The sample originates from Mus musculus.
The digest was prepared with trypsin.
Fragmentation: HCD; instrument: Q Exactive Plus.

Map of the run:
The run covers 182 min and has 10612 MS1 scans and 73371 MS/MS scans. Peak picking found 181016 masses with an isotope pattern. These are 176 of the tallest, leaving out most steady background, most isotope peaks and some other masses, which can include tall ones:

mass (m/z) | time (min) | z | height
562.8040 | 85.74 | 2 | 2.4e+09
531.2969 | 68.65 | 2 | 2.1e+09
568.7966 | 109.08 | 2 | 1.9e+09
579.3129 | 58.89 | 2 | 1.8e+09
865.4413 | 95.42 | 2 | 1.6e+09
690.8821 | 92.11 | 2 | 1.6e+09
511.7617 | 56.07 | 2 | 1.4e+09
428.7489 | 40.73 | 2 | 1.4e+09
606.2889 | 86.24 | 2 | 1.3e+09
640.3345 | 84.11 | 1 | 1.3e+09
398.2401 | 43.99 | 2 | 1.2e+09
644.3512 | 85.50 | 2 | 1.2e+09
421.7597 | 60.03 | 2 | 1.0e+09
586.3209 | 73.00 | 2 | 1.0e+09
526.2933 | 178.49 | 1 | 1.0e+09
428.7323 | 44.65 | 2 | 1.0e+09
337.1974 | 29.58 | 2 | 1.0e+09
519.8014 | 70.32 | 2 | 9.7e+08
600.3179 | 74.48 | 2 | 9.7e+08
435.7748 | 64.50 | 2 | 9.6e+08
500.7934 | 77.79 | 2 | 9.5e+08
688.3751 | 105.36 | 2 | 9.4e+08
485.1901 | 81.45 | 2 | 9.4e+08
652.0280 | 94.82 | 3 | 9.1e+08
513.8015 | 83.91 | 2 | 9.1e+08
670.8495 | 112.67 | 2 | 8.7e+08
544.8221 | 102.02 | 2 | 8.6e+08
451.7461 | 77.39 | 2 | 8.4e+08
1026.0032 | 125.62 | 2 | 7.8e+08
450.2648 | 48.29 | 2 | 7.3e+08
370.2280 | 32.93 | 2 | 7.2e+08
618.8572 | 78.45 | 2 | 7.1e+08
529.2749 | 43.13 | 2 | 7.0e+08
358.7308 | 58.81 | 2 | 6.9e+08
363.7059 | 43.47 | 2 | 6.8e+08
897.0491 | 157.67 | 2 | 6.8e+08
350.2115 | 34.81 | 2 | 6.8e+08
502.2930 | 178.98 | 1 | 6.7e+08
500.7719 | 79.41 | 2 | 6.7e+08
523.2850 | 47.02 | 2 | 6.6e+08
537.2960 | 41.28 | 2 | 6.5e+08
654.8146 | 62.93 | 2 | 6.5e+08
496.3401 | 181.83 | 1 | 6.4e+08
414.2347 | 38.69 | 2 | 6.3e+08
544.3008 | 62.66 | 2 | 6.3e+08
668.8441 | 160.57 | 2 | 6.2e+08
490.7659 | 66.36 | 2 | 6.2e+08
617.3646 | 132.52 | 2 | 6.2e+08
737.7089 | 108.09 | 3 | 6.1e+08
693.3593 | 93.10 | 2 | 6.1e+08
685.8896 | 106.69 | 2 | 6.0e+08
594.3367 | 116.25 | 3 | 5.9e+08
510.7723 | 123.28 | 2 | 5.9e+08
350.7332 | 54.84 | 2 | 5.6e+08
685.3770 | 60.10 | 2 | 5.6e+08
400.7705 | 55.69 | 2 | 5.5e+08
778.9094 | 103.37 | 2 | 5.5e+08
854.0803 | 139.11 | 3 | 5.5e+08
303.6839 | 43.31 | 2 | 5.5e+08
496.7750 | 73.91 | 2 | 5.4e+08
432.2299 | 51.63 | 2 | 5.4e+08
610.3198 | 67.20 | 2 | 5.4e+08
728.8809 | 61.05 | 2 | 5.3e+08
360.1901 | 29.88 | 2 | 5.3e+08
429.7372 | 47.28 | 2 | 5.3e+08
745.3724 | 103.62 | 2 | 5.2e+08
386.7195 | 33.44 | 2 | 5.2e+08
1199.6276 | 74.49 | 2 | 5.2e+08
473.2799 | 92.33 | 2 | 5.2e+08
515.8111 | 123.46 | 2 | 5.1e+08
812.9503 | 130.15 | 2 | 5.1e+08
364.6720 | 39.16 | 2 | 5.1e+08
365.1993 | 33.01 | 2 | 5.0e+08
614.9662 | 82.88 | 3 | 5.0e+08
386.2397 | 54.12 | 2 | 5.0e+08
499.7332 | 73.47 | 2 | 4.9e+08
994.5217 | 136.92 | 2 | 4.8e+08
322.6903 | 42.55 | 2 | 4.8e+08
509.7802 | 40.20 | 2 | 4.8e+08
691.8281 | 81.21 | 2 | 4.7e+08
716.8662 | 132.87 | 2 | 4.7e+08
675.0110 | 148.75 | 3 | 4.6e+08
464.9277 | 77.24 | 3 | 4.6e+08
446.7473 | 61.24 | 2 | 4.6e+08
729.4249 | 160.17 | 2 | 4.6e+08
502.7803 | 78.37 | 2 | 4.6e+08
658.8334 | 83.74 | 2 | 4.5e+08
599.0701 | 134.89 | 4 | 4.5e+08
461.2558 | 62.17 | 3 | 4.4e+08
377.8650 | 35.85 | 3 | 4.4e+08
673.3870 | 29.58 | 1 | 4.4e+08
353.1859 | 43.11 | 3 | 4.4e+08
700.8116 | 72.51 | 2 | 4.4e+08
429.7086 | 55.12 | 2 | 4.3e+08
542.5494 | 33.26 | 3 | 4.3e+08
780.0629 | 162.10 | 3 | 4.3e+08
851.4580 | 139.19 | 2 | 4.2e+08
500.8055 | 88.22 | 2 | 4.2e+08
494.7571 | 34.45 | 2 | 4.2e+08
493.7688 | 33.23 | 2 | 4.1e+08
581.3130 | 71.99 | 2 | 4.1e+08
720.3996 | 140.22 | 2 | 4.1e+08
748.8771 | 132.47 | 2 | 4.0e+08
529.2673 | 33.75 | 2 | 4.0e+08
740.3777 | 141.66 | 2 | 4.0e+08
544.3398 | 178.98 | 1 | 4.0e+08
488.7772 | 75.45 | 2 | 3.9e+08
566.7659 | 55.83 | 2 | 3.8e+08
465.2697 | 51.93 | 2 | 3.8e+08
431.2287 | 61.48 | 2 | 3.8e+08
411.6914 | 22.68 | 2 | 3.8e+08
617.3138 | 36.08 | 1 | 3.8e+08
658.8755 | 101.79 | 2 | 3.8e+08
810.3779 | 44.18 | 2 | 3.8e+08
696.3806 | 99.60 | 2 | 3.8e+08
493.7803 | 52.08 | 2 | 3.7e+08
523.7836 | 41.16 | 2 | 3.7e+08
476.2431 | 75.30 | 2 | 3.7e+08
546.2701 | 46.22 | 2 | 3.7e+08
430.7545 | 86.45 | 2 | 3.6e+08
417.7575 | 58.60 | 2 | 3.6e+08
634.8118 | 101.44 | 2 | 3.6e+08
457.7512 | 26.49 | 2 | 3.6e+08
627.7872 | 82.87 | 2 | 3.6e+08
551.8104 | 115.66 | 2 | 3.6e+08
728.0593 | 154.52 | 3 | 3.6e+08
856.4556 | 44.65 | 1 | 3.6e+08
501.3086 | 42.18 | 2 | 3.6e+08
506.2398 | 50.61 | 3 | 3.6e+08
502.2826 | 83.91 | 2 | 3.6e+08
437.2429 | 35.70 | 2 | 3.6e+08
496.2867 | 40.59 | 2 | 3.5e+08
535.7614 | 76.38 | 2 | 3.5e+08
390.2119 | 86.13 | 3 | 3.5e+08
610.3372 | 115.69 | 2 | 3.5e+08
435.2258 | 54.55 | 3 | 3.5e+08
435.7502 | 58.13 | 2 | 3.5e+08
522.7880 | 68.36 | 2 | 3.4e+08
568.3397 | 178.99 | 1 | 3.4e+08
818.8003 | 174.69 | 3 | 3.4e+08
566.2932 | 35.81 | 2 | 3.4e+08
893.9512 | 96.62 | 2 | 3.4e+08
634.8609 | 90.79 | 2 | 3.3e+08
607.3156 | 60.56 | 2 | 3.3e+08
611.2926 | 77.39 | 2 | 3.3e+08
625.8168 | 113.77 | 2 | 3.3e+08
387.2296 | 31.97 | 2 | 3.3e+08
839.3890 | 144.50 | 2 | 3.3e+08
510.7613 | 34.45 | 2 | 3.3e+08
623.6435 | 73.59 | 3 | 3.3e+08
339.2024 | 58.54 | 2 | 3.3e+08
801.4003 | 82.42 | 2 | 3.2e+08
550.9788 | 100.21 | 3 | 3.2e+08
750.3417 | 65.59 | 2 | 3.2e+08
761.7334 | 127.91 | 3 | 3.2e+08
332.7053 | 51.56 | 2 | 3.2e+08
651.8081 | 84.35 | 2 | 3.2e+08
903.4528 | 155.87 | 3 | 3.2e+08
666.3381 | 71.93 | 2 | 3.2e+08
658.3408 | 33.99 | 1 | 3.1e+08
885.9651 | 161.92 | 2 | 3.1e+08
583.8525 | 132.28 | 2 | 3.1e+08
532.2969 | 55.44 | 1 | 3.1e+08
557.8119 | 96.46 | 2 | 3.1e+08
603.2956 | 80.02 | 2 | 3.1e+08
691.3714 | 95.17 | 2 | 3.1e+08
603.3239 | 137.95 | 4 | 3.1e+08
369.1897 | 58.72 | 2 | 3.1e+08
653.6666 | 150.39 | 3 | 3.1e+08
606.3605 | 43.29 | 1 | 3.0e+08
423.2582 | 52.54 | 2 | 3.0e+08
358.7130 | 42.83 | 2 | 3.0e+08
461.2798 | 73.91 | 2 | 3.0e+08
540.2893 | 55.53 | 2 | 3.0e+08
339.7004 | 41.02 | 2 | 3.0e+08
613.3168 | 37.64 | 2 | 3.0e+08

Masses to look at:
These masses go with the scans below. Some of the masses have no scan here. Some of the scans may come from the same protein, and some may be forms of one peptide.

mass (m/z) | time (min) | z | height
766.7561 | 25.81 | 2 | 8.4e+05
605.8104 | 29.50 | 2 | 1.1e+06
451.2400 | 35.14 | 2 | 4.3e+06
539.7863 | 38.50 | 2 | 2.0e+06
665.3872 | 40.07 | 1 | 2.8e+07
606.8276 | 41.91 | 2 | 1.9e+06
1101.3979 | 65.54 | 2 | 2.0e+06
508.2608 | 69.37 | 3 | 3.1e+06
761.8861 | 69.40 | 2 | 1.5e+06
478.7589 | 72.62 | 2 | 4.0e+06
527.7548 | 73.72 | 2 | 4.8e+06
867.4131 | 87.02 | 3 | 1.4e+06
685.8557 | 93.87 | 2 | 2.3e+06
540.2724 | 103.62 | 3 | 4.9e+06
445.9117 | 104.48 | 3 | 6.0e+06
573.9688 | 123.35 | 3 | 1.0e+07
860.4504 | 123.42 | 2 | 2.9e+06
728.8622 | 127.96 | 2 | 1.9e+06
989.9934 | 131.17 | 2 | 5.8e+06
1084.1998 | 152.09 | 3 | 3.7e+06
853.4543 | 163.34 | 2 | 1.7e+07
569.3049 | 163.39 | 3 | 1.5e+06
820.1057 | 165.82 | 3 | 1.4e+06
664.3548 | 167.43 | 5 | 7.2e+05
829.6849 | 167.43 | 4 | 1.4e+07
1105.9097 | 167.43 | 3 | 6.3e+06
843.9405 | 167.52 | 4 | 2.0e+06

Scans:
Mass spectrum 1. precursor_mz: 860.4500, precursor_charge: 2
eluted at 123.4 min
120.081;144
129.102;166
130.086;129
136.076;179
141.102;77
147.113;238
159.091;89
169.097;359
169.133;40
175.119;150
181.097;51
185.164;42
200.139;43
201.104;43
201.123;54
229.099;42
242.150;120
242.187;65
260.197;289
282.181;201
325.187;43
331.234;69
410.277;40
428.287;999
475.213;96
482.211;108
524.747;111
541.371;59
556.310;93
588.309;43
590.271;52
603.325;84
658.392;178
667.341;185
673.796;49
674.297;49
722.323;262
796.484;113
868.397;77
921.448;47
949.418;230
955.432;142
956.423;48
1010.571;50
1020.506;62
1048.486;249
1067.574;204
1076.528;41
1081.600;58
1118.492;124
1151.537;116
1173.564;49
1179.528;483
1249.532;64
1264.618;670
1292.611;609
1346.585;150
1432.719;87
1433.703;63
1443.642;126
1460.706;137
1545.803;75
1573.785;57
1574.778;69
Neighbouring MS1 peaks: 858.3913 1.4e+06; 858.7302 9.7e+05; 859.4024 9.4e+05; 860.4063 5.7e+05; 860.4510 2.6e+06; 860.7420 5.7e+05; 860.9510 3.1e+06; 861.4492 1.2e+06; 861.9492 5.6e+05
Peak labels: 428.287 (y4) | 1264.618 (a11) | 1292.611 (b11) | 1179.528 (b10) | 169.097 (int PA) | 260.197 (y2) | 1048.486 (b9) | 147.113 (y1) | 949.418 (b8) | 282.181 (int IPA) | 129.102 (y1-H2O) | 120.081 (F immonium) | 1460.706 (b13) | 130.086 (y1-NH3) | 1151.537 (a10) | 524.747 (b9++) | 475.213 (b8++) | 603.325 (b5) | 141.102 (int PA-CO) | 1574.778 (b14 M+1) | 331.234 (y3) | 242.187 (y2-H2O) | 541.371 (y5) | 1573.785 (b14) | 590.271 (b10++) | 410.277 (y4-H2O)
Proposed sequence: RFGLEGC[Carbamidomethyl]EVMIPALK (99%)
From: 2-oxoglutarate dehydrogenase-like, mitochondrial (Ogdhl, B2RXT3)

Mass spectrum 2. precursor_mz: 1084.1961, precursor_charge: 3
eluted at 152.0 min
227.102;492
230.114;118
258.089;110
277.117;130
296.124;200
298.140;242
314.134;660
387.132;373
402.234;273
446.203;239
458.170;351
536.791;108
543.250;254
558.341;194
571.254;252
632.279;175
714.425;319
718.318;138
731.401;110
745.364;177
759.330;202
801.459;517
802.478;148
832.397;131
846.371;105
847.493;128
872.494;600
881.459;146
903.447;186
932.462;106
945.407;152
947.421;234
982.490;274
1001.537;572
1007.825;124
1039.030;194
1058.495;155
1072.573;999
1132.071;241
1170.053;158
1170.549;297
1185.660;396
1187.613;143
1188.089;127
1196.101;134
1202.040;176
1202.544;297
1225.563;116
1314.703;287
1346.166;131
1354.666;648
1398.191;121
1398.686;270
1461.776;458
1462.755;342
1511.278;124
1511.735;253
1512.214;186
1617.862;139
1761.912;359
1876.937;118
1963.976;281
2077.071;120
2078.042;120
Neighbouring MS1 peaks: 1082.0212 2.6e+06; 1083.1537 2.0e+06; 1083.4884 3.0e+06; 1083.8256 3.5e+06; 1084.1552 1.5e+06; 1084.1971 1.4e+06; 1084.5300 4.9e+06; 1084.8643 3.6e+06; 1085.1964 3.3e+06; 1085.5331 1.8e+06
Peak labels: 1072.573 (y11) | 314.134 (int PES) | 1354.666 (y26++) | 872.494 (y9) | 1001.537 (y10) | 801.459 (y8) | 227.102 (int PE) | 1461.776 (y14) | 1185.660 (y12) | 1761.912 (y18) | 714.425 (y7) | 1314.703 (y13) | 1963.976 (y20) | 982.490 (y20++) | 402.234 (y4) | 1398.686 (y27++ M+1) | 298.140 (int APE) | 1132.071 (y22++) | 446.203 (int PGYQ) | 296.124 (int PES-H2O) | 558.341 (y5) | 1039.030 (y21++) | 745.364 (int PGYQWL) | 632.279 (int PGYQW) | 881.459 (y18++) | 1617.862 (y16) | 1196.101 (y23++) | 1346.166 (y26-NH3++) | 277.117 (int FE) | 1007.825 (y29+++) | 1398.191 (y27++) | 2077.071 (y21) | 230.114 (b3) | 1876.937 (y19) | 536.791 (y11++)
Proposed sequence: SAAPESPGYQWLSDGSGVFEIAEASGVRPGTK (99%)
From: Heat shock protein 75 kDa, mitochondrial (Trap1, Q9CQN1)

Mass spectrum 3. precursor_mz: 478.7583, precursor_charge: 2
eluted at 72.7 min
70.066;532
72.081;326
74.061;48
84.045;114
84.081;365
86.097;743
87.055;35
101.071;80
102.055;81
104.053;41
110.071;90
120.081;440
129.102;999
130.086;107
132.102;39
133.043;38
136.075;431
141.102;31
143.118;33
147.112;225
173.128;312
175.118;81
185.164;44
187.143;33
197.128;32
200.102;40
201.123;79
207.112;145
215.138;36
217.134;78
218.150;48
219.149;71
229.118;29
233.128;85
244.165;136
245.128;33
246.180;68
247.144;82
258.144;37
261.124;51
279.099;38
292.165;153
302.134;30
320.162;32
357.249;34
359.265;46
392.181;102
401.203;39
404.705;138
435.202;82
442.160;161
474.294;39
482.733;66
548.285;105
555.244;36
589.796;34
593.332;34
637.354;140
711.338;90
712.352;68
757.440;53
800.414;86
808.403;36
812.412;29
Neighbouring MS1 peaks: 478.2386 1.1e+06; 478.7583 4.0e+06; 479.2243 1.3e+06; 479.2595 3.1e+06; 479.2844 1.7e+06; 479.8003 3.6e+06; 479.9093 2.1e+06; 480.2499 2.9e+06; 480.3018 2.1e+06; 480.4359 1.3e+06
Peak labels: 129.102 (a1) | 86.097 (L/I immonium) | 136.075 (Y immonium) | 84.081 (K-NH3 immonium) | 72.081 (V immonium) | 147.112 (y1) | 442.160 (int YYD) | 292.165 (a2) | 637.354 (y5) | 130.086 (y1-NH3) | 392.181 (int YDL) | 711.338 (b5) | 800.414 (y6) | 201.123 (int DL-CO) | 246.180 (y2) | 359.265 (y3) | 474.294 (y4) | 279.099 (int YD) | 555.244 (int YYDL) | 320.162 (b2) | 229.118 (int DL)
Proposed sequence: [Carbamidomethyl]-VYYDLVK (75%)
From: 2-oxoglutarate dehydrogenase-like, mitochondrial (Ogdhl, B2RXT3), if the peptide is right

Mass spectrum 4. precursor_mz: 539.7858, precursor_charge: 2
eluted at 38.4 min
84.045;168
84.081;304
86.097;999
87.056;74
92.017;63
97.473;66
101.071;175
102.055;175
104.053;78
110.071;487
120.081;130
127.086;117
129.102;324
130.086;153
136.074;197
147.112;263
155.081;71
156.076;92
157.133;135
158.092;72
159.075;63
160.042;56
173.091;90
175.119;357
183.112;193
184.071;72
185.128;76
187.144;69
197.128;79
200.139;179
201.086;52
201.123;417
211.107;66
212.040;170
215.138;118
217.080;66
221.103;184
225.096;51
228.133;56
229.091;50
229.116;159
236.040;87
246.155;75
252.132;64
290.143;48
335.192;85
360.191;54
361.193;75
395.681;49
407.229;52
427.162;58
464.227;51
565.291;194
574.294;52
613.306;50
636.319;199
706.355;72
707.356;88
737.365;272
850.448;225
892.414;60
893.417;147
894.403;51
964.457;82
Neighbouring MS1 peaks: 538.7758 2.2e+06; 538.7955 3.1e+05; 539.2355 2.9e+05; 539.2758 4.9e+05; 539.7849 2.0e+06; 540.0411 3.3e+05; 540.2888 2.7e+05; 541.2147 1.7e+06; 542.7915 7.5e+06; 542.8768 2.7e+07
Peak labels: 86.097 (L/I immonium) | 201.123 (a2) | 129.102 (y1-H2O) | 84.081 (K-NH3 immonium) | 737.365 (y7) | 147.112 (y1) | 850.448 (y8) | 636.319 (y6) | 102.055 (a1) | 84.045 (E-H2O immonium) | 229.116 (b2) | 130.086 (y1-NH3) | 335.192 (y3) | 211.107 (b2-H2O)
Proposed sequence: EVLTATESTK (99%)
From: Diacylglycerol kinase theta (Dgkq, Q6P5E8)

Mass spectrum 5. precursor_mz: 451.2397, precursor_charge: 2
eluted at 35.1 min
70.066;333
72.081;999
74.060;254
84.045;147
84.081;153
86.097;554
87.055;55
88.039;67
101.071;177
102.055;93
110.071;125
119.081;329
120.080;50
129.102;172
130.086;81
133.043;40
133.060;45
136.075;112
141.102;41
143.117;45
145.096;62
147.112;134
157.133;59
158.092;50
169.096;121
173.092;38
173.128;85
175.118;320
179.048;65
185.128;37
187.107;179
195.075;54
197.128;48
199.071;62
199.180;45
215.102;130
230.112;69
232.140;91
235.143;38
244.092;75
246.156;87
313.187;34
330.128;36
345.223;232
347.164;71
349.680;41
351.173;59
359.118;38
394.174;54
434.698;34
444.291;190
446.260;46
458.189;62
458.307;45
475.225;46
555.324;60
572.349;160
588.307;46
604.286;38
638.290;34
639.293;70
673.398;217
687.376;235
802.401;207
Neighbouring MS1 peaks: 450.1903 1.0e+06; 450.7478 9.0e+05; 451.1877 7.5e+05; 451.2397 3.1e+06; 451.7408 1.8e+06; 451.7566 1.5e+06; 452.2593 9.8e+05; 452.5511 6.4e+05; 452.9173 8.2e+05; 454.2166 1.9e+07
Peak labels: 72.081 (V immonium) | 175.118 (y1) | 687.376 (y6) | 345.223 (y3) | 802.401 (y7) | 444.291 (y4) | 187.107 (a2) | 101.071 (Q immonium) | 572.349 (y5) | 84.045 (Q-NH3 immonium) | 215.102 (b2) | 246.156 (y2) | 639.293 (b6-NH3) | 88.039 (D immonium) | 458.189 (b4) | 555.324 (y5-NH3) | 158.092 (y1-NH3) | 359.118 (int DDQ) | 330.128 (b3)
Proposed sequence: VDDQVVAR (99%)
From: RasGAP-activating-like protein 1 (Rasal1, Q9Z268)

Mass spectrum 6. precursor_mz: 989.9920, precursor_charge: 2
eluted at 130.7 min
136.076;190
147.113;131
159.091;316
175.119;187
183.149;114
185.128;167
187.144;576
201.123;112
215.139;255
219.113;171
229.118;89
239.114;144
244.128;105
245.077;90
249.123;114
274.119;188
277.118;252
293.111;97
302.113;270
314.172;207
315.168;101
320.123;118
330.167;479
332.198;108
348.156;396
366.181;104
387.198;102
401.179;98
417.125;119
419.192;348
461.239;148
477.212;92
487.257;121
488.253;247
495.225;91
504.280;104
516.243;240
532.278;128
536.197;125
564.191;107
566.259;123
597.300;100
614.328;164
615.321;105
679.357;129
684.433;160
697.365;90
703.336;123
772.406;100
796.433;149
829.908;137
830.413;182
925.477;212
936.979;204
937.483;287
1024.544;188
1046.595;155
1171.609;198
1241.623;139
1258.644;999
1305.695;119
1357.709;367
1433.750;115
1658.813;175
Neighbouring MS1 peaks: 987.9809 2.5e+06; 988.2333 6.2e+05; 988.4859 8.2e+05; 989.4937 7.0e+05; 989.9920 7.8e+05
Peak labels: 937.483 (y18-H2O++) | 684.433 (y6) | 1046.595 (y9) | 147.113 (y1) | 1305.695 (y11) | 1433.750 (y13) | 244.128 (b3) | 315.168 (b4)
Proposed sequence: SGVAAC[Carbamidomethyl]GAC[Carbamidomethyl]VFTNPLEVVK (80%)
From: Solute carrier family 25 member 35 (Slc25a35, Q5SWT3), if the peptide is right

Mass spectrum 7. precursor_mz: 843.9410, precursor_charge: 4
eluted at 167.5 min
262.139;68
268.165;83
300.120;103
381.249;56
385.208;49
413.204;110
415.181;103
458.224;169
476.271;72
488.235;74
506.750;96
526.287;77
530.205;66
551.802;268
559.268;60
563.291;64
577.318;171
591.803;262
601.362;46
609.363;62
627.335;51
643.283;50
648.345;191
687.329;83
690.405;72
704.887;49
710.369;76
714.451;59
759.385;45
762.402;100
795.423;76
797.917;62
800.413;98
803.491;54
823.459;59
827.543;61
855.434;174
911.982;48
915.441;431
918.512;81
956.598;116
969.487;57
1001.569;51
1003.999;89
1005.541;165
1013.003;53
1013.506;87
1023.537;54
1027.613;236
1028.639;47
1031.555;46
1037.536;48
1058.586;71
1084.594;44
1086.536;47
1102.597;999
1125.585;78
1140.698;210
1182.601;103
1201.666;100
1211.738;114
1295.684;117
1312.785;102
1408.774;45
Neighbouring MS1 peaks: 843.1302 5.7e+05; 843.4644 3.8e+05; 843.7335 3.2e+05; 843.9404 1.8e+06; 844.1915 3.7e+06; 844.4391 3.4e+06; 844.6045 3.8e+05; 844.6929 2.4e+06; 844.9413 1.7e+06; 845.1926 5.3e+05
Peak labels: 1102.597 (y10) | 915.441 (b8) | 551.802 (y10++) | 591.803 (b11++) | 648.345 (b12++) | 855.434 (b16++) | 577.318 (y5) | 458.224 (b8++) | 1005.541 (y9) | 1295.684 (b12) | 413.204 (int PSDL) | 300.120 (int PSD) | 415.181 (int LDAD) | 1182.601 (b11) | 762.402 (b14++) | 1201.666 (y11) | 800.413 (b7) | 506.750 (b9++) | 1003.999 (b19-H2O++) | 1013.506 (b19++ M+1) | 687.329 (b6) | 268.165 (int PLG) | 918.512 (y8) | 1125.585 (b10) | 526.287 (int PSDLI) | 488.235 (b4) | 476.271 (y4) | 690.405 (y6) | 262.139 (y2) | 563.291 (b10++) | 609.363 (int PLGILD) | 797.917 (b15++) | 559.268 (b5) | 969.487 (b18++) | 381.249 (int PLGI) | 803.491 (y7) | 1013.003 (b19++) | 627.335 (int PSDLIT) | 704.887 (b13++) | 911.982 (b17++) | 1086.536 (b20++) | 1408.774 (b13) | 1084.594 (y10-H2O)
Proposed sequence: GH[Carbamidomethyl]HVAQLDPLGILDADLDSFVPSDLITTIDK (30%); else GHH[Carbamidomethyl]VAQLDPLGILDADLDSFVPSDLITTIDK (30%); else [Carbamidomethyl]-GHHVAQLDPLGILDADLDSFVPSDLITTIDK (10%)
From: 2-oxoglutarate dehydrogenase-like, mitochondrial (Ogdhl, B2RXT3), if the peptide is right

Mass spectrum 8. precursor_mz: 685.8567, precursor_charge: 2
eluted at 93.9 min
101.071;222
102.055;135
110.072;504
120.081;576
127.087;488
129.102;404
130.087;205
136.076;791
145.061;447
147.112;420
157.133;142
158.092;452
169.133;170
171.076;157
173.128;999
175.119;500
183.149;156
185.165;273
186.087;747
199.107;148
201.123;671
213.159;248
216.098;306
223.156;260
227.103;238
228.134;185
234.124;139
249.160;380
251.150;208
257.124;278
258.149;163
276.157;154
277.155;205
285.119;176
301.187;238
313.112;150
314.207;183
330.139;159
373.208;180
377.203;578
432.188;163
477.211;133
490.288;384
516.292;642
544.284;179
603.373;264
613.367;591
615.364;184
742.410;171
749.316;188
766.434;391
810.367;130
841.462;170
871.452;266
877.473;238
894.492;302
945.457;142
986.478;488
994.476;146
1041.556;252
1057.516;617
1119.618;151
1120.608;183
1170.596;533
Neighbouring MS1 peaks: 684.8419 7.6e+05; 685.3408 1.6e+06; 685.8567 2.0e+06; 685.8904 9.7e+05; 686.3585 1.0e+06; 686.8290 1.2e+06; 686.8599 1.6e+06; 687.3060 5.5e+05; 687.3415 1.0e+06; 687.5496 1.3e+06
Peak labels: 173.128 (a2) | 201.123 (b2) | 1057.516 (y9) | 613.367 (y5) | 1170.596 (y10) | 175.119 (y1) | 986.478 (y8) | 158.092 (y1-NH3) | 871.452 (y7) | 314.207 (b3) | 742.410 (y6) | 102.055 (E immonium)
Proposed sequence: TVLADEEPLLDR (90%)
From: Diacylglycerol kinase theta (Dgkq, Q6P5E8)

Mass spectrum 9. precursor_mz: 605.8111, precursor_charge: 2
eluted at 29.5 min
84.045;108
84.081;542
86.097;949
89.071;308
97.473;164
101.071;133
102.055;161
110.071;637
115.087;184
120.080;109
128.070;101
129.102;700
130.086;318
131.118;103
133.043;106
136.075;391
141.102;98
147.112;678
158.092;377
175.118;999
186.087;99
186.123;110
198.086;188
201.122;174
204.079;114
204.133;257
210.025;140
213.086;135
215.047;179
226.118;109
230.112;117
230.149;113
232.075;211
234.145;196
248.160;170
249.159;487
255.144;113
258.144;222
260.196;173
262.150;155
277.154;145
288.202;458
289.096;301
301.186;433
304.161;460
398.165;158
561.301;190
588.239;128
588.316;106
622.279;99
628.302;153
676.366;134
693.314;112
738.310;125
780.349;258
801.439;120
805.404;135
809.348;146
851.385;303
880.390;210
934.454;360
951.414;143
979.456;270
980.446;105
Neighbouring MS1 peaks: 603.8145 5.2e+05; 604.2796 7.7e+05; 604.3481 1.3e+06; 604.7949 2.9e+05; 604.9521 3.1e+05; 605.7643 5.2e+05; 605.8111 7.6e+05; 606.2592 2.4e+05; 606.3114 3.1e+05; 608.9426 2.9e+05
Peak labels: 86.097 (L/I immonium) | 129.102 (y1-H2O) | 147.112 (y1) | 110.071 (H immonium) | 84.081 (K-NH3 immonium) | 158.092 (a2) | 130.086 (y1-NH3) | 880.390 (b9) | 260.196 (y2) | 102.055 (E immonium) | 809.348 (b8) | 951.414 (b10) | 101.071 (Q immonium) | 738.310 (b7) | 801.439 (y8) | 84.045 (E-H2O immonium) | 186.087 (b2)
Proposed sequence: [Carbamyl]-AASHEQAAAALK (25%)
From: Disks large homolog 1 (Dlg1, Q811D0), if the peptide is right

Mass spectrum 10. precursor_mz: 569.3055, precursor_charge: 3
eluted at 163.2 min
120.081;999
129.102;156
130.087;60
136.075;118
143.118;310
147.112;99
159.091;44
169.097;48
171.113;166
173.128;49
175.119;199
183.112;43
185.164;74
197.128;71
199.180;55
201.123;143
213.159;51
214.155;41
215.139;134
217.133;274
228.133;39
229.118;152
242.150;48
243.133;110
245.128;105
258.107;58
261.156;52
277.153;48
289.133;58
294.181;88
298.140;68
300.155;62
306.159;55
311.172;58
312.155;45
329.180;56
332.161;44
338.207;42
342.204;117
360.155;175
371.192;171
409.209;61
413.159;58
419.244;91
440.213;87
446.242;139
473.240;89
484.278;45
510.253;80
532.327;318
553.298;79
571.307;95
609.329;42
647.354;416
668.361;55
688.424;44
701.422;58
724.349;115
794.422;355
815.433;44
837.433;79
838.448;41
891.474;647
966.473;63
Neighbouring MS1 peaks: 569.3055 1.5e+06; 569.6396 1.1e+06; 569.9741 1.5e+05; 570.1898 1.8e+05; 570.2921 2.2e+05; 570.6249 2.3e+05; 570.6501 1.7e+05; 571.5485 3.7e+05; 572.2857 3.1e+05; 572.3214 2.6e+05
Peak labels: 120.081 (F immonium) | 891.474 (y7) | 647.354 (y5) | 794.422 (y6) | 532.327 (y4) | 217.133 (int PF-CO) | 175.119 (y1) | 360.155 (int PFD) | 371.192 (b3) | 229.118 (int DL) | 201.123 (int IS) | 446.242 (y7++) | 215.139 (a2) | 342.204 (int DLI) | 243.133 (b2) | 245.128 (int PF) | 571.307 (b5) | 419.244 (y3) | 473.240 (int PFDL) | 553.298 (b5-H2O) | 289.133 (y2-NH3) | 258.107 (int EQ) | 311.172 (int QIS-H2O) | 329.180 (int QIS) | 306.159 (y2) | 668.361 (b6) | 173.128 (int IS-CO) | 242.150 (int QI) | 484.278 (b4) | 332.161 (int SPF) | 815.433 (b7) | 183.112 (int IS-H2O) | 214.155 (int QI-CO)
Proposed sequence: LEQISPFPFDLIMR (99%)
From: 2-oxoglutarate dehydrogenase-like, mitochondrial (Ogdhl, B2RXT3)

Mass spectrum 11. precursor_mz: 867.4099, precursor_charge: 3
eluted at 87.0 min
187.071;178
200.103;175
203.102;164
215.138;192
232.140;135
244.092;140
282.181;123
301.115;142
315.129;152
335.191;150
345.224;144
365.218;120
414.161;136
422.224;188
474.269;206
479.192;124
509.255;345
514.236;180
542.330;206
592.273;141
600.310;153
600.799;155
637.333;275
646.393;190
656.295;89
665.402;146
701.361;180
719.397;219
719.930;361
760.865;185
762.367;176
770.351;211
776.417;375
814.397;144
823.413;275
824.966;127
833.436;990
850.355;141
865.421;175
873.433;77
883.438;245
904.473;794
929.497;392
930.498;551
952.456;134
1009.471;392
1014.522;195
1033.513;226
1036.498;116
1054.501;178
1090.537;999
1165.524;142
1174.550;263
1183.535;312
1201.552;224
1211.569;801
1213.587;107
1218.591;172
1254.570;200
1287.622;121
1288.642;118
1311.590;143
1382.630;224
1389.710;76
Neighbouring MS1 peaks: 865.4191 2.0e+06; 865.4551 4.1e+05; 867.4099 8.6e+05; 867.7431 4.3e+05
Peak labels: 1090.537 (y12) | 833.436 (y9) | 904.473 (y10) | 776.417 (y8) | 509.255 (y5) | 1183.535 (b11) | 883.438 (b7) | 1033.513 (y11) | 1201.552 (y13-NH3) | 1382.630 (b14) | 719.397 (y7) | 770.351 (b6) | 1254.570 (b12) | 215.138 (a2) | 422.224 (y4) | 187.071 (int GE) | 1054.501 (b10) | 865.421 (b7-H2O) | 200.103 (int AQ) | 1218.591 (y13) | 203.102 (y4-NH3++) | 600.799 (y13-H2O++) | 315.129 (int QGE) | 335.191 (y3) | 1311.590 (b13) | 1165.524 (b11-H2O) | 301.115 (int GGGE) | 592.273 (b11++) | 244.092 (int EN) | 1036.498 (b10-H2O) | 656.295 (b13++)
Proposed sequence: ELENHFLGGGEAGAQGEAGGPLSSTSK (99%)
From: SH3 and multiple ankyrin repeat domains protein 2 (Shank2, Q80Z38)

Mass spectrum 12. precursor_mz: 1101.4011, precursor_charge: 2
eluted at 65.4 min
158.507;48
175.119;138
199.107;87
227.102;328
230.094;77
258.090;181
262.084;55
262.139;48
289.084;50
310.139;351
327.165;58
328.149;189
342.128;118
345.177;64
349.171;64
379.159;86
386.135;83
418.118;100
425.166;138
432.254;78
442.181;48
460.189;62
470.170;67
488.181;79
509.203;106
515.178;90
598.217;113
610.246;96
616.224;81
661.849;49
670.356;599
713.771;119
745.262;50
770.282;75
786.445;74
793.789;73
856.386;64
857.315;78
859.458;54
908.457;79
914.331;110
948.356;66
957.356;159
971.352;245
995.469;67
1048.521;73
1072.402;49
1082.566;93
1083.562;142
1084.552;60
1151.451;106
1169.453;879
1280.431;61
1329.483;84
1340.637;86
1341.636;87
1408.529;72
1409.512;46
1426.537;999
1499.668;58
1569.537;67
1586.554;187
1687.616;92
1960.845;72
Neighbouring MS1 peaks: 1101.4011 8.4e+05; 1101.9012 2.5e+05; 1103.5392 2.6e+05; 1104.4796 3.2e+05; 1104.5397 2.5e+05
Peak labels: 1426.537 (y13) | 1169.453 (y11) | 310.139 (int PET-H2O) | 227.102 (int PE) | 971.352 (y9) | 328.149 (int PET) | 1586.554 (y14) | 258.090 (int C[Carbamidomethyl]P) | 957.356 (y17++) | 713.771 (y13++) | 342.128 (int DPE) | 598.217 (b5-H2O) | 914.331 (y8) | 509.203 (y4) | 1151.451 (y11-H2O) | 418.118 (int C[Carbamidomethyl]PC[Carbamidomethyl]) | 610.246 (y5) | 1687.616 (y15) | 515.178 (b4) | 199.107 (int PT) | 1329.483 (y12) | 386.135 (b3) | 616.224 (b5) | 488.181 (int PETC[Carbamidomethyl]) | 857.315 (y7) | 230.094 (int C[Carbamidomethyl]P-CO) | 770.282 (y6) | 793.789 (y14++) | 1408.529 (y13-H2O) | 1569.537 (y14-NH3) | 948.356 (y17-H2O++) | 349.171 (y3) | 262.084 (int TC[Carbamidomethyl]) | 289.084 (b2) | 745.262 (int PETC[Carbamidomethyl]PC[Carbamidomethyl]) | 1072.402 (y10) | 262.139 (y2) | 1409.512 (y13-NH3)
Proposed sequence: [Acetyl]-MDPETC[Carbamidomethyl]PC[Carbamidomethyl]PTGGSC[Carbamidomethyl]TC[Carbamidomethyl]SDK (99%)
From: Metallothionein-3 (Mt3, P28184)

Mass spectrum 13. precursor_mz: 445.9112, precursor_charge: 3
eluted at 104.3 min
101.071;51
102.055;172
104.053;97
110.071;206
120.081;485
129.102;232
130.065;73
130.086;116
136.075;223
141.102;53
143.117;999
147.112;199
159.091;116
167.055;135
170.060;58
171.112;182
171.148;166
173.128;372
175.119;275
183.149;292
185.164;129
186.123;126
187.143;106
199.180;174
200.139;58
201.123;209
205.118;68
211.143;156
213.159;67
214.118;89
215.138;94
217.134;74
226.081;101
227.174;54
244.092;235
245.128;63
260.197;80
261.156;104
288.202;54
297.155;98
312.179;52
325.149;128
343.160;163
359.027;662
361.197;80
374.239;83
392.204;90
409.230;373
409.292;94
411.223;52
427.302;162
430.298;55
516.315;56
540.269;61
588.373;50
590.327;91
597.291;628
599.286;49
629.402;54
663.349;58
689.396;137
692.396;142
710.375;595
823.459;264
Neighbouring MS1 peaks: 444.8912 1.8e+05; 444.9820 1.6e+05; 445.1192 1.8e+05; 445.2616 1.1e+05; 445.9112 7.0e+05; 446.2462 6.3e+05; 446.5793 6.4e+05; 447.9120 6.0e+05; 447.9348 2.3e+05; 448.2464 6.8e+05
Peak labels: 143.117 (a2) | 597.291 (y5) | 710.375 (y6) | 409.230 (y3) | 175.119 (y1) | 823.459 (y7) | 110.071 (H immonium) | 171.112 (b2) | 102.055 (E immonium) | 343.160 (int ENV) | 325.149 (int ENV-H2O) | 104.053 (M immonium) | 392.204 (y3-NH3) | 205.118 (y3++) | 540.269 (y4) | 312.179 (y2)
Proposed sequence: GIENVILGMPHR (99%)
From: 2-oxoglutarate dehydrogenase-like, mitochondrial (Ogdhl, B2RXT3)

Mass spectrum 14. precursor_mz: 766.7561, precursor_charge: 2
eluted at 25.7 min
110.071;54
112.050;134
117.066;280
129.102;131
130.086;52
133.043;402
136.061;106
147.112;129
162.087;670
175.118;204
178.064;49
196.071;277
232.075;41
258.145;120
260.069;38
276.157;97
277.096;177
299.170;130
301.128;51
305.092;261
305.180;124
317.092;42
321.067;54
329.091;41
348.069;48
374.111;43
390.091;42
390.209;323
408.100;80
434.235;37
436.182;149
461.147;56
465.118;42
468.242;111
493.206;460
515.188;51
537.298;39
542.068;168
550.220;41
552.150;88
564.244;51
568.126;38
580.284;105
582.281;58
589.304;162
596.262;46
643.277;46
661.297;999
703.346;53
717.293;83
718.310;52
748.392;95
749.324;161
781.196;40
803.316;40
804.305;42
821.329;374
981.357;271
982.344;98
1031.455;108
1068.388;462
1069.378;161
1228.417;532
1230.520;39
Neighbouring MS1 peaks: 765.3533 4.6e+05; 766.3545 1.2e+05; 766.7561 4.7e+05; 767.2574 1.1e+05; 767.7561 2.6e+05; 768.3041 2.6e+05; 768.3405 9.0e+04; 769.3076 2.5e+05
Peak labels: 661.297 (y6) | 1228.417 (y10) | 1068.388 (y9) | 493.206 (y4) | 133.043 (C(cam) immonium) | 821.329 (y7) | 117.066 (a1) | 981.357 (y8) | 305.092 (b2) | 277.096 (a2) | 436.182 (y3) | 129.102 (y1-H2O) | 147.112 (y1) | 258.145 (y2-H2O) | 276.157 (y2) | 552.150 (b4) | 408.100 (int C[Carbamidomethyl]C[Carbamidomethyl]S) | 321.067 (int C[Carbamidomethyl]C[Carbamidomethyl]) | 130.086 (y1-NH3) | 564.244 (y5) | 515.188 (int PAGC[Carbamidomethyl]E) | 465.118 (b3) | 804.305 (y7-NH3) | 390.091 (int C[Carbamidomethyl]C[Carbamidomethyl]S-H2O) | 803.316 (y7-H2O) | 568.126 (int C[Carbamidomethyl]C[Carbamidomethyl]SC[Carbamidomethyl])
Proposed sequence: [Carbamidomethyl]-SC[Carbamidomethyl]C[Carbamidomethyl]SC[Carbamidomethyl]C[Carbamidomethyl]PAGC[Carbamidomethyl]EK (85%)
From: Metallothionein-3 (Mt3, P28184)

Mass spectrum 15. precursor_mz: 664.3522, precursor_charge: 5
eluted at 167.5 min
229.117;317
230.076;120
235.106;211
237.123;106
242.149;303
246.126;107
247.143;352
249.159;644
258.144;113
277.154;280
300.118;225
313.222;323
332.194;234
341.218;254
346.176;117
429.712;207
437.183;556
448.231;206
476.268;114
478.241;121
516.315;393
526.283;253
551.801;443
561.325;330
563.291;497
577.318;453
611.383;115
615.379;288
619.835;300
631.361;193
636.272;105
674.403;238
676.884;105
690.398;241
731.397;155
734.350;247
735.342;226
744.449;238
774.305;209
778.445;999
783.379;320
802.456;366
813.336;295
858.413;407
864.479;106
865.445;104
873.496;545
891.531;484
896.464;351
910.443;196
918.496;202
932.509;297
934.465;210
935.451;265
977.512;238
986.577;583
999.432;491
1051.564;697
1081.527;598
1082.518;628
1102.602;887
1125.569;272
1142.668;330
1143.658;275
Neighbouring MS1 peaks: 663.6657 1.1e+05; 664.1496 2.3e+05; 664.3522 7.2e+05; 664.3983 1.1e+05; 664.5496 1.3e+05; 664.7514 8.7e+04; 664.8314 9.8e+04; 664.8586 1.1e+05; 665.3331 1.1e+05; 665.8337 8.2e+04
Peak labels: 1102.602 (y10) | 563.291 (b11++) | 577.318 (y5) | 551.801 (y10++) | 858.413 (b8) | 619.835 (b12++) | 1125.569 (b11) | 526.283 (int PSDLI) | 690.398 (y6) | 300.118 (int PSD) | 429.712 (b8++) | 918.496 (y8) | 478.241 (b9++) | 476.268 (y4)
Proposed sequence: GHHVAQLDPLGILDADLDSFVPSDLITTIDK picked at isotope +2 (90%)
From: 2-oxoglutarate dehydrogenase-like, mitochondrial (Ogdhl, B2RXT3)

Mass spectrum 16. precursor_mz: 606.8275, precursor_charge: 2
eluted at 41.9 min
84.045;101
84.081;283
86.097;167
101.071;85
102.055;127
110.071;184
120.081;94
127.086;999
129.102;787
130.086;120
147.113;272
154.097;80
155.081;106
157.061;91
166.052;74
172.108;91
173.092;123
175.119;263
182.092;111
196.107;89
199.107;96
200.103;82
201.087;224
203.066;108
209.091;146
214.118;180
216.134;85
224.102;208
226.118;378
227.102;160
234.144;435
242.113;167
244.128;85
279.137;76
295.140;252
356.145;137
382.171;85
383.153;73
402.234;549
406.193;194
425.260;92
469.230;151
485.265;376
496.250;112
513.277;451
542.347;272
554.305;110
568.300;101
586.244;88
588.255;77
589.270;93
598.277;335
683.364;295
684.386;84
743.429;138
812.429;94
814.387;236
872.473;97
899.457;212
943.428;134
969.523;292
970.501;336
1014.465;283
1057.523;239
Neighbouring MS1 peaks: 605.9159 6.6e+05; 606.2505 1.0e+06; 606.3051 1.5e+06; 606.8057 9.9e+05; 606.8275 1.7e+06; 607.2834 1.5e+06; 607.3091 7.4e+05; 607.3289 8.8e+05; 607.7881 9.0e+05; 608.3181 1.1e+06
Peak labels: 129.102 (y1-H2O) | 402.234 (y4) | 234.144 (y2) | 226.118 (b2-H2O) | 485.265 (y9++) | 969.523 (y9) | 84.081 (K-NH3 immonium) | 147.113 (y1) | 86.097 (L/I immonium) | 227.102 (b2-NH3) | 469.230 (int PEEI) | 743.429 (y7) | 356.145 (int PEE) | 102.055 (E immonium) | 130.086 (y1-NH3) | 84.045 (E-H2O immonium) | 568.300 (int PEEIV) | 872.473 (y8) | 216.134 (a2) | 244.128 (b2)
Proposed sequence: DKPEEIVPASK (99%)
From: SH3 and multiple ankyrin repeat domains protein 2 (Shank2, Q80Z38)

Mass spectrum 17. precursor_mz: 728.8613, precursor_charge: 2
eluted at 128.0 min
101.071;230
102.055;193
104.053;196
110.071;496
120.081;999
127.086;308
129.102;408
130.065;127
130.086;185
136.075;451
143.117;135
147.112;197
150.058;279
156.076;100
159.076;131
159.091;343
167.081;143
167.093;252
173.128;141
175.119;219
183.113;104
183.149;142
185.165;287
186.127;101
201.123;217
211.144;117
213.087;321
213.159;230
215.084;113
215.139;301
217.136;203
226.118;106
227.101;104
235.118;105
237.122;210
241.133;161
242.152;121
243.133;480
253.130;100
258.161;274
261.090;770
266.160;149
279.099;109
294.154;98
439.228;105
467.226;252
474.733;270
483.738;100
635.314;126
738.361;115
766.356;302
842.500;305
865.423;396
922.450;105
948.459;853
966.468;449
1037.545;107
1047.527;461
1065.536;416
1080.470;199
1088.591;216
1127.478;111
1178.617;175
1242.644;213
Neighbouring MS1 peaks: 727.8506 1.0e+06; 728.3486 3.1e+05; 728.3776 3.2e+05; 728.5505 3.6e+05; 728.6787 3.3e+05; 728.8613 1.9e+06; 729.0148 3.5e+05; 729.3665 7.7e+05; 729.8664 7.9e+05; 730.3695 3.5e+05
Peak labels: 948.459 (b9-H2O) | 261.090 (y2-H2O) | 110.071 (H immonium) | 1047.527 (b10-H2O) | 966.468 (b9) | 1065.536 (b10) | 865.423 (b8) | 766.356 (b7) | 150.058 (y1) | 474.733 (b9-H2O++) | 467.226 (b4) | 201.123 (a2) | 104.053 (M immonium) | 102.055 (E immonium) | 1178.617 (b11) | 635.314 (b6) | 738.361 (a7) | 279.099 (y2) | 1037.545 (a10) | 439.228 (a4) | 483.738 (b9++)
Proposed sequence: LDTHPAMVTVLEM (99%)
From: Heat shock protein 75 kDa, mitochondrial (Trap1, Q9CQN1)

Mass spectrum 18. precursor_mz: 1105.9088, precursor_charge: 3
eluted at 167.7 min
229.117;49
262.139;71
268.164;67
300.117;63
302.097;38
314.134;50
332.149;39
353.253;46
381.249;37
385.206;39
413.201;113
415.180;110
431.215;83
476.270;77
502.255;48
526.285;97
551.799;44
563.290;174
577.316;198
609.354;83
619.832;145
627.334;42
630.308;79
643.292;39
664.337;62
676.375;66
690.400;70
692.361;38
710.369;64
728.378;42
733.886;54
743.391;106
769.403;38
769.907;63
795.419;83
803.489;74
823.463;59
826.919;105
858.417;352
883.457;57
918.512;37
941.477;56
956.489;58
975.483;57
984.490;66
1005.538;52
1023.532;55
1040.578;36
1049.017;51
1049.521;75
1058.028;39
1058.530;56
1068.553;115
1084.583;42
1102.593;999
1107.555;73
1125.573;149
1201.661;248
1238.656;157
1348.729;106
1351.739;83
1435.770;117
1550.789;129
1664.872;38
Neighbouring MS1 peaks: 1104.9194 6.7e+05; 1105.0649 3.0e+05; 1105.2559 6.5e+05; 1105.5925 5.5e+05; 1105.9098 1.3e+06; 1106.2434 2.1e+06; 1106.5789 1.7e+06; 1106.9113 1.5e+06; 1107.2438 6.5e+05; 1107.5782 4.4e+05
Peak labels: 1102.593 (y10) | 858.417 (b8) | 1201.661 (y11) | 577.316 (y5) | 563.290 (b11++) | 1238.656 (b12) | 1125.573 (b11) | 619.832 (b12++) | 1550.789 (y14) | 1435.770 (y13) | 1068.553 (b10) | 413.201 (b4-H2O) | 415.180 (int LDAD) | 1348.729 (y12) | 743.391 (b7) | 826.919 (b16++) | 526.285 (int PSDLI) | 1351.739 (b13) | 609.354 (int PLGILD) | 431.215 (b4) | 630.308 (b6) | 476.270 (y4) | 1049.521 (b20-H2O++ M+1) | 803.489 (y7) | 1107.555 (b21++) | 262.139 (y2) | 690.400 (y6) | 268.164 (int PLG) | 984.490 (b19++) | 676.375 (b13++) | 300.117 (int PSD) | 769.907 (b15++ M+1) | 975.483 (b19-H2O++) | 883.457 (b17++) | 1058.530 (b20++ M+1) | 733.886 (b14++) | 1005.538 (y9) | 1049.017 (b20-H2O++) | 314.134 (b3-H2O) | 229.117 (int LD) | 502.255 (b5) | 551.799 (y10++) | 1084.583 (y10-H2O) | 627.334 (int PSDLIT) | 1058.028 (b20++) | 769.403 (b15++) | 302.097 (int DAD) | 381.249 (int PLGI) | 918.512 (y8)
Proposed sequence: GHHVAQLDPLGILDADLDSFVPSDLITTIDK (99%)
From: 2-oxoglutarate dehydrogenase-like, mitochondrial (Ogdhl, B2RXT3)

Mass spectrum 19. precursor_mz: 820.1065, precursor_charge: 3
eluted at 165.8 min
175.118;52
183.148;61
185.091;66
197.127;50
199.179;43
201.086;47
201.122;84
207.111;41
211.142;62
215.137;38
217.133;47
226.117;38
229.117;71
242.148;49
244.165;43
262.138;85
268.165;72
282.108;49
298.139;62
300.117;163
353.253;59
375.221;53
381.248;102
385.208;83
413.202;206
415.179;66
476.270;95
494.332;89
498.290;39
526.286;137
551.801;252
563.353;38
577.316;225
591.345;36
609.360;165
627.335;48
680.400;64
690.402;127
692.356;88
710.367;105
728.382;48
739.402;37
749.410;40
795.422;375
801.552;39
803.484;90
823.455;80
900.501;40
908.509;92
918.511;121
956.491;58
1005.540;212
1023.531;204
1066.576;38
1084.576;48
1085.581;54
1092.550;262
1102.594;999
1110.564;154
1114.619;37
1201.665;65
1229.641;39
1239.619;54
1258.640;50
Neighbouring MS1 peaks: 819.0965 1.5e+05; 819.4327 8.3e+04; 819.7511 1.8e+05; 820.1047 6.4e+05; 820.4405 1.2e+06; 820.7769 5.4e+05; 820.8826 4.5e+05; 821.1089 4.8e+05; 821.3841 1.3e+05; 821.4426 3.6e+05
Compared with scan 18, this peptide measures about 857.41 Da lighter. Recurring here: that scan's y5, y6, y7, y8, y9, y10, y10++ and y11. Moved by the same mass: scan 18's b10 to 211.142 (b2 here), b11 to 268.165 (b3 here), b12 to 381.248 (b4 here), b13 to 494.332 (b5 here).
Peak labels: 1102.594 (y10) | 795.422 (b8) | 1092.550 (b11-H2O) | 551.801 (y10++) | 577.316 (y5) | 1005.540 (y9) | 413.202 (int PSDL) | 1023.531 (b10) | 609.360 (b6) | 300.117 (int PSD) | 1110.564 (b11) | 526.286 (int PSDLI) | 690.402 (y6) | 918.511 (y8) | 381.248 (b4) | 476.270 (y4) | 908.509 (b9) | 803.484 (y7) | 494.332 (b5) | 262.138 (y2) | 201.122 (int LD-CO) | 268.165 (b3) | 229.117 (int LD) | 185.091 (int PS) | 415.179 (int LDAD) | 1201.665 (y11) | 680.400 (b7) | 211.142 (b2) | 183.148 (a2) | 353.253 (a4) | 1239.619 (b12-H2O) | 1085.581 (y10-H2O M+1) | 375.221 (y3) | 197.127 (int VP) | 282.108 (int PSD-H2O) | 1084.576 (y10-H2O) | 627.335 (int PSDLIT) | 900.501 (y8-H2O) | 1229.641 (prec++) | 215.137 (int IT) | 591.345 (b6-H2O)
Proposed sequence: PLGILDADLDSFVPSDLITTIDK (99%)
From: 2-oxoglutarate dehydrogenase-like, mitochondrial (Ogdhl, B2RXT3)

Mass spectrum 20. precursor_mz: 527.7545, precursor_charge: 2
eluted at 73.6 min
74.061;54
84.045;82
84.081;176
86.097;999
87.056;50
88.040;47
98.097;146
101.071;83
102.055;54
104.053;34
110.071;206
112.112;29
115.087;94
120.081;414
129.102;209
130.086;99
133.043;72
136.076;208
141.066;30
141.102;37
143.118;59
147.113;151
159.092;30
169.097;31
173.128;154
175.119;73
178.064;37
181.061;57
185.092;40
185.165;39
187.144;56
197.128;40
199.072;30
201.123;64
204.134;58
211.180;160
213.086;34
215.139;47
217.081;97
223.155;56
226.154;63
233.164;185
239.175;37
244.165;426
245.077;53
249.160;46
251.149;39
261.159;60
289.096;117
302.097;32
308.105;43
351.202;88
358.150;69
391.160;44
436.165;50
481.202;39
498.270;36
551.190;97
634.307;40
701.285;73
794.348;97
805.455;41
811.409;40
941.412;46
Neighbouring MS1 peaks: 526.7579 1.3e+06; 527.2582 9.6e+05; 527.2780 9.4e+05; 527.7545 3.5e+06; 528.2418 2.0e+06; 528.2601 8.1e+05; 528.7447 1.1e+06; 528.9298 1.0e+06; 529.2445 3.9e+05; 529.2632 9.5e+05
Peak labels: 86.097 (L/I immonium) | 244.165 (y2) | 120.081 (F immonium) | 129.102 (y1-H2O) | 233.164 (a2) | 84.081 (K-NH3 immonium) | 147.113 (y1) | 130.086 (y1-NH3) | 794.348 (y6) | 551.190 (int C[Carbamidomethyl]QFD) | 101.071 (Q immonium) | 84.045 (Q-NH3 immonium) | 133.043 (C(cam) immonium) | 226.154 (y2-H2O) | 261.159 (b2) | 436.165 (int FC[Carbamidomethyl]Q) | 88.040 (D immonium) | 941.412 (y7) | 391.160 (int QFD)
Proposed sequence: IFC[Carbamidomethyl]QFDPK (98%)
From: 2-oxoglutarate dehydrogenase-like, mitochondrial (Ogdhl, B2RXT3)

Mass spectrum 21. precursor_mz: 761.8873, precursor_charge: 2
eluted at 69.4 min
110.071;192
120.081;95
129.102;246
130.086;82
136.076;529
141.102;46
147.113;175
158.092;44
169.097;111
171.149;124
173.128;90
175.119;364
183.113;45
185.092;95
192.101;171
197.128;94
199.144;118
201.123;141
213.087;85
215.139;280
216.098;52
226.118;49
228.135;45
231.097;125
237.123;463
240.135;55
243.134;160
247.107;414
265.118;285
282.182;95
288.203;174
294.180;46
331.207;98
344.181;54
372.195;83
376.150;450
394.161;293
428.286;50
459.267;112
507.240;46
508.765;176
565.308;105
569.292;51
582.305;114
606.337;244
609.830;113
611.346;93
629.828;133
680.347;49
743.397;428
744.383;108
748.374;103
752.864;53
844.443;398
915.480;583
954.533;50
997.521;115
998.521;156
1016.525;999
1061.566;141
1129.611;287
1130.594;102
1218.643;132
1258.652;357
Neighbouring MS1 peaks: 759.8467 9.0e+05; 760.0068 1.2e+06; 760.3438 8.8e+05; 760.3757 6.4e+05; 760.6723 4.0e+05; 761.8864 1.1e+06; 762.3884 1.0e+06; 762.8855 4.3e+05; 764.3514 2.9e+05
Peak labels: 1016.525 (y9) | 915.480 (y8) | 136.076 (Y immonium) | 237.123 (a2) | 376.150 (b3-H2O) | 743.397 (y6) | 247.107 (b2-H2O) | 844.443 (y7) | 175.119 (y1) | 1258.652 (y11) | 394.161 (b3) | 1129.611 (y10) | 265.118 (b2) | 215.139 (int IT) | 606.337 (y5) | 110.071 (H immonium) | 508.765 (y9++) | 243.134 (int EI) | 998.521 (y9-H2O) | 629.828 (y11++) | 231.097 (int TE) | 459.267 (y4) | 565.308 (y10++) | 331.207 (y3) | 120.081 (F immonium) | 197.128 (int IT-H2O) | 213.087 (int TE-H2O) | 372.195 (y6++) | 344.181 (int TEI) | 680.347 (y12++) | 507.240 (b4) | 158.092 (y1-NH3)
Proposed sequence: YTEITATHFQGVR (99%)
From: Glycogen debranching enzyme (Agl, F8VPN4)

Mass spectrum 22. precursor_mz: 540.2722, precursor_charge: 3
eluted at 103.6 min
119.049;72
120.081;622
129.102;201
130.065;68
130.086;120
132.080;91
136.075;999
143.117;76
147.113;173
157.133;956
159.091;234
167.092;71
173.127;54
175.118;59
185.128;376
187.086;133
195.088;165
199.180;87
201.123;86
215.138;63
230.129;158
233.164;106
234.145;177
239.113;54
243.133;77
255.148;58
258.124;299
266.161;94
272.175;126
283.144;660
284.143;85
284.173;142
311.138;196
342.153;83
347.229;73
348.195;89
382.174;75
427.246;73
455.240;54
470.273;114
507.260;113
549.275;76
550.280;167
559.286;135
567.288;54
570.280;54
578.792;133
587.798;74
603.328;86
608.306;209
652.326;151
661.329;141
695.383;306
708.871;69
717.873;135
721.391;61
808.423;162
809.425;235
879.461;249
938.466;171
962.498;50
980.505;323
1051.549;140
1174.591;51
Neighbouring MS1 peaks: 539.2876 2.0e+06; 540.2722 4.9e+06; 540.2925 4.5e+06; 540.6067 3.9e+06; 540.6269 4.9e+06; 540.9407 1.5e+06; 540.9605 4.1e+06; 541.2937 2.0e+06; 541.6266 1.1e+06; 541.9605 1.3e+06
Peak labels: 136.075 (Y immonium) | 283.144 (a2) | 120.081 (F immonium) | 695.383 (y6) | 809.425 (y7) | 159.091 (W immonium) | 129.102 (y1-H2O) | 311.138 (b2) | 147.113 (y1) | 938.466 (y8) | 284.173 (y2) | 1051.549 (y9) | 130.086 (y1-NH3) | 470.273 (y4) | 266.161 (y2-H2O) | 348.195 (y6++) | 549.275 (int PQSVH) | 382.174 (b3)
Proposed sequence: YFAWLENPQSVHK (99%)
From: 2-oxoglutarate dehydrogenase-like, mitochondrial (Ogdhl, B2RXT3)

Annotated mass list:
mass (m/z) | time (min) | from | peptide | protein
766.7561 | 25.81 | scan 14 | [Carbamidomethyl]-SC[Carbamidomethyl]C[Carbamidomethyl]SC[Carbamidomethyl]C[Carbamidomethyl]PAGC[Carbamidomethyl]EK | Mt3
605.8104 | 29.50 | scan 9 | [Carbamyl]-AASHEQAAAALK (only a guess) | Dlg1, if the peptide is right
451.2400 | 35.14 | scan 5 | VDDQVVAR | Rasal1
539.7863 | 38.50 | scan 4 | EVLTATESTK | Dgkq
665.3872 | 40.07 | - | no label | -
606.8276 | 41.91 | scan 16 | DKPEEIVPASK | Shank2
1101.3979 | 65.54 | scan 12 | [Acetyl]-MDPETC[Carbamidomethyl]PC[Carbamidomethyl]PTGGSC[Carbamidomethyl]TC[Carbamidomethyl]SDK | Mt3
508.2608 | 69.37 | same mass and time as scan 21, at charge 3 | YTEITATHFQGVR | Agl
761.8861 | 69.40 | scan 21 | YTEITATHFQGVR | Agl
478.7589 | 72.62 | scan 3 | [Carbamidomethyl]-VYYDLVK (uncertain) | Ogdhl, if the peptide is right
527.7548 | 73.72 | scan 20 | IFC[Carbamidomethyl]QFDPK | Ogdhl
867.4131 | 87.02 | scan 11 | ELENHFLGGGEAGAQGEAGGPLSSTSK | Shank2
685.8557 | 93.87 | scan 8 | TVLADEEPLLDR | Dgkq
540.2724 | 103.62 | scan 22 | YFAWLENPQSVHK | Ogdhl
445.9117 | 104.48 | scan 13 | GIENVILGMPHR | Ogdhl
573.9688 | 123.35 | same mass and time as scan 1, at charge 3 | RFGLEGC[Carbamidomethyl]EVMIPALK | Ogdhl
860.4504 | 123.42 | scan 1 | RFGLEGC[Carbamidomethyl]EVMIPALK | Ogdhl
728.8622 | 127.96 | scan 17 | LDTHPAMVTVLEM | Trap1
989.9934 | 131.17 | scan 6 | SGVAAC[Carbamidomethyl]GAC[Carbamidomethyl]VFTNPLEVVK (uncertain) | Slc25a35, if the peptide is right
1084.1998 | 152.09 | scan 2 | SAAPESPGYQWLSDGSGVFEIAEASGVRPGTK | Trap1
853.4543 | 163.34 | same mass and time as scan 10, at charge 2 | LEQISPFPFDLIMR | Ogdhl
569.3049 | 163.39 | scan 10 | LEQISPFPFDLIMR | Ogdhl
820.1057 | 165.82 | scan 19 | PLGILDADLDSFVPSDLITTIDK | Ogdhl
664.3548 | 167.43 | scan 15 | GHHVAQLDPLGILDADLDSFVPSDLITTIDK picked at isotope +2 | Ogdhl
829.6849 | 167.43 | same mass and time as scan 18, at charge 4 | GHHVAQLDPLGILDADLDSFVPSDLITTIDK | Ogdhl
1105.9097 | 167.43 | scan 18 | GHHVAQLDPLGILDADLDSFVPSDLITTIDK | Ogdhl
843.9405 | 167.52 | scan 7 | GH[Carbamidomethyl]HVAQLDPLGILDADLDSFVPSDLITTIDK (only a guess) | Ogdhl, if the peptide is right

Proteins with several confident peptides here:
- Scans 1, 10, 13, 15, 18, 19, 20 and 22: 7 peptides of 2-oxoglutarate dehydrogenase-like, mitochondrial (Ogdhl, B2RXT3). These scans cover residues 56-68, 128-158, 264-278, 288-299, 316-323 and 916-929 of its 1010 residues. Scans 3 and 7 may belong here too.
- Scans 2 and 17: 2 peptides of Heat shock protein 75 kDa, mitochondrial (Trap1, Q9CQN1). These scans cover residues 223-254 and 605-617 of its 706 residues.
- Scans 4 and 8: 2 peptides of Diacylglycerol kinase theta (Dgkq, Q6P5E8). These scans cover residues 284-293 and 451-462 of its 934 residues.
- Scans 11 and 16: 2 peptides of SH3 and multiple ankyrin repeat domains protein 2 (Shank2, Q80Z38). These scans cover residues 395-405 and 777-803 of its 1476 residues.
- Scans 12 and 14: 2 peptides of Metallothionein-3 (Mt3, P28184). These scans cover residues 1-19 and 33-44 of its 68 residues.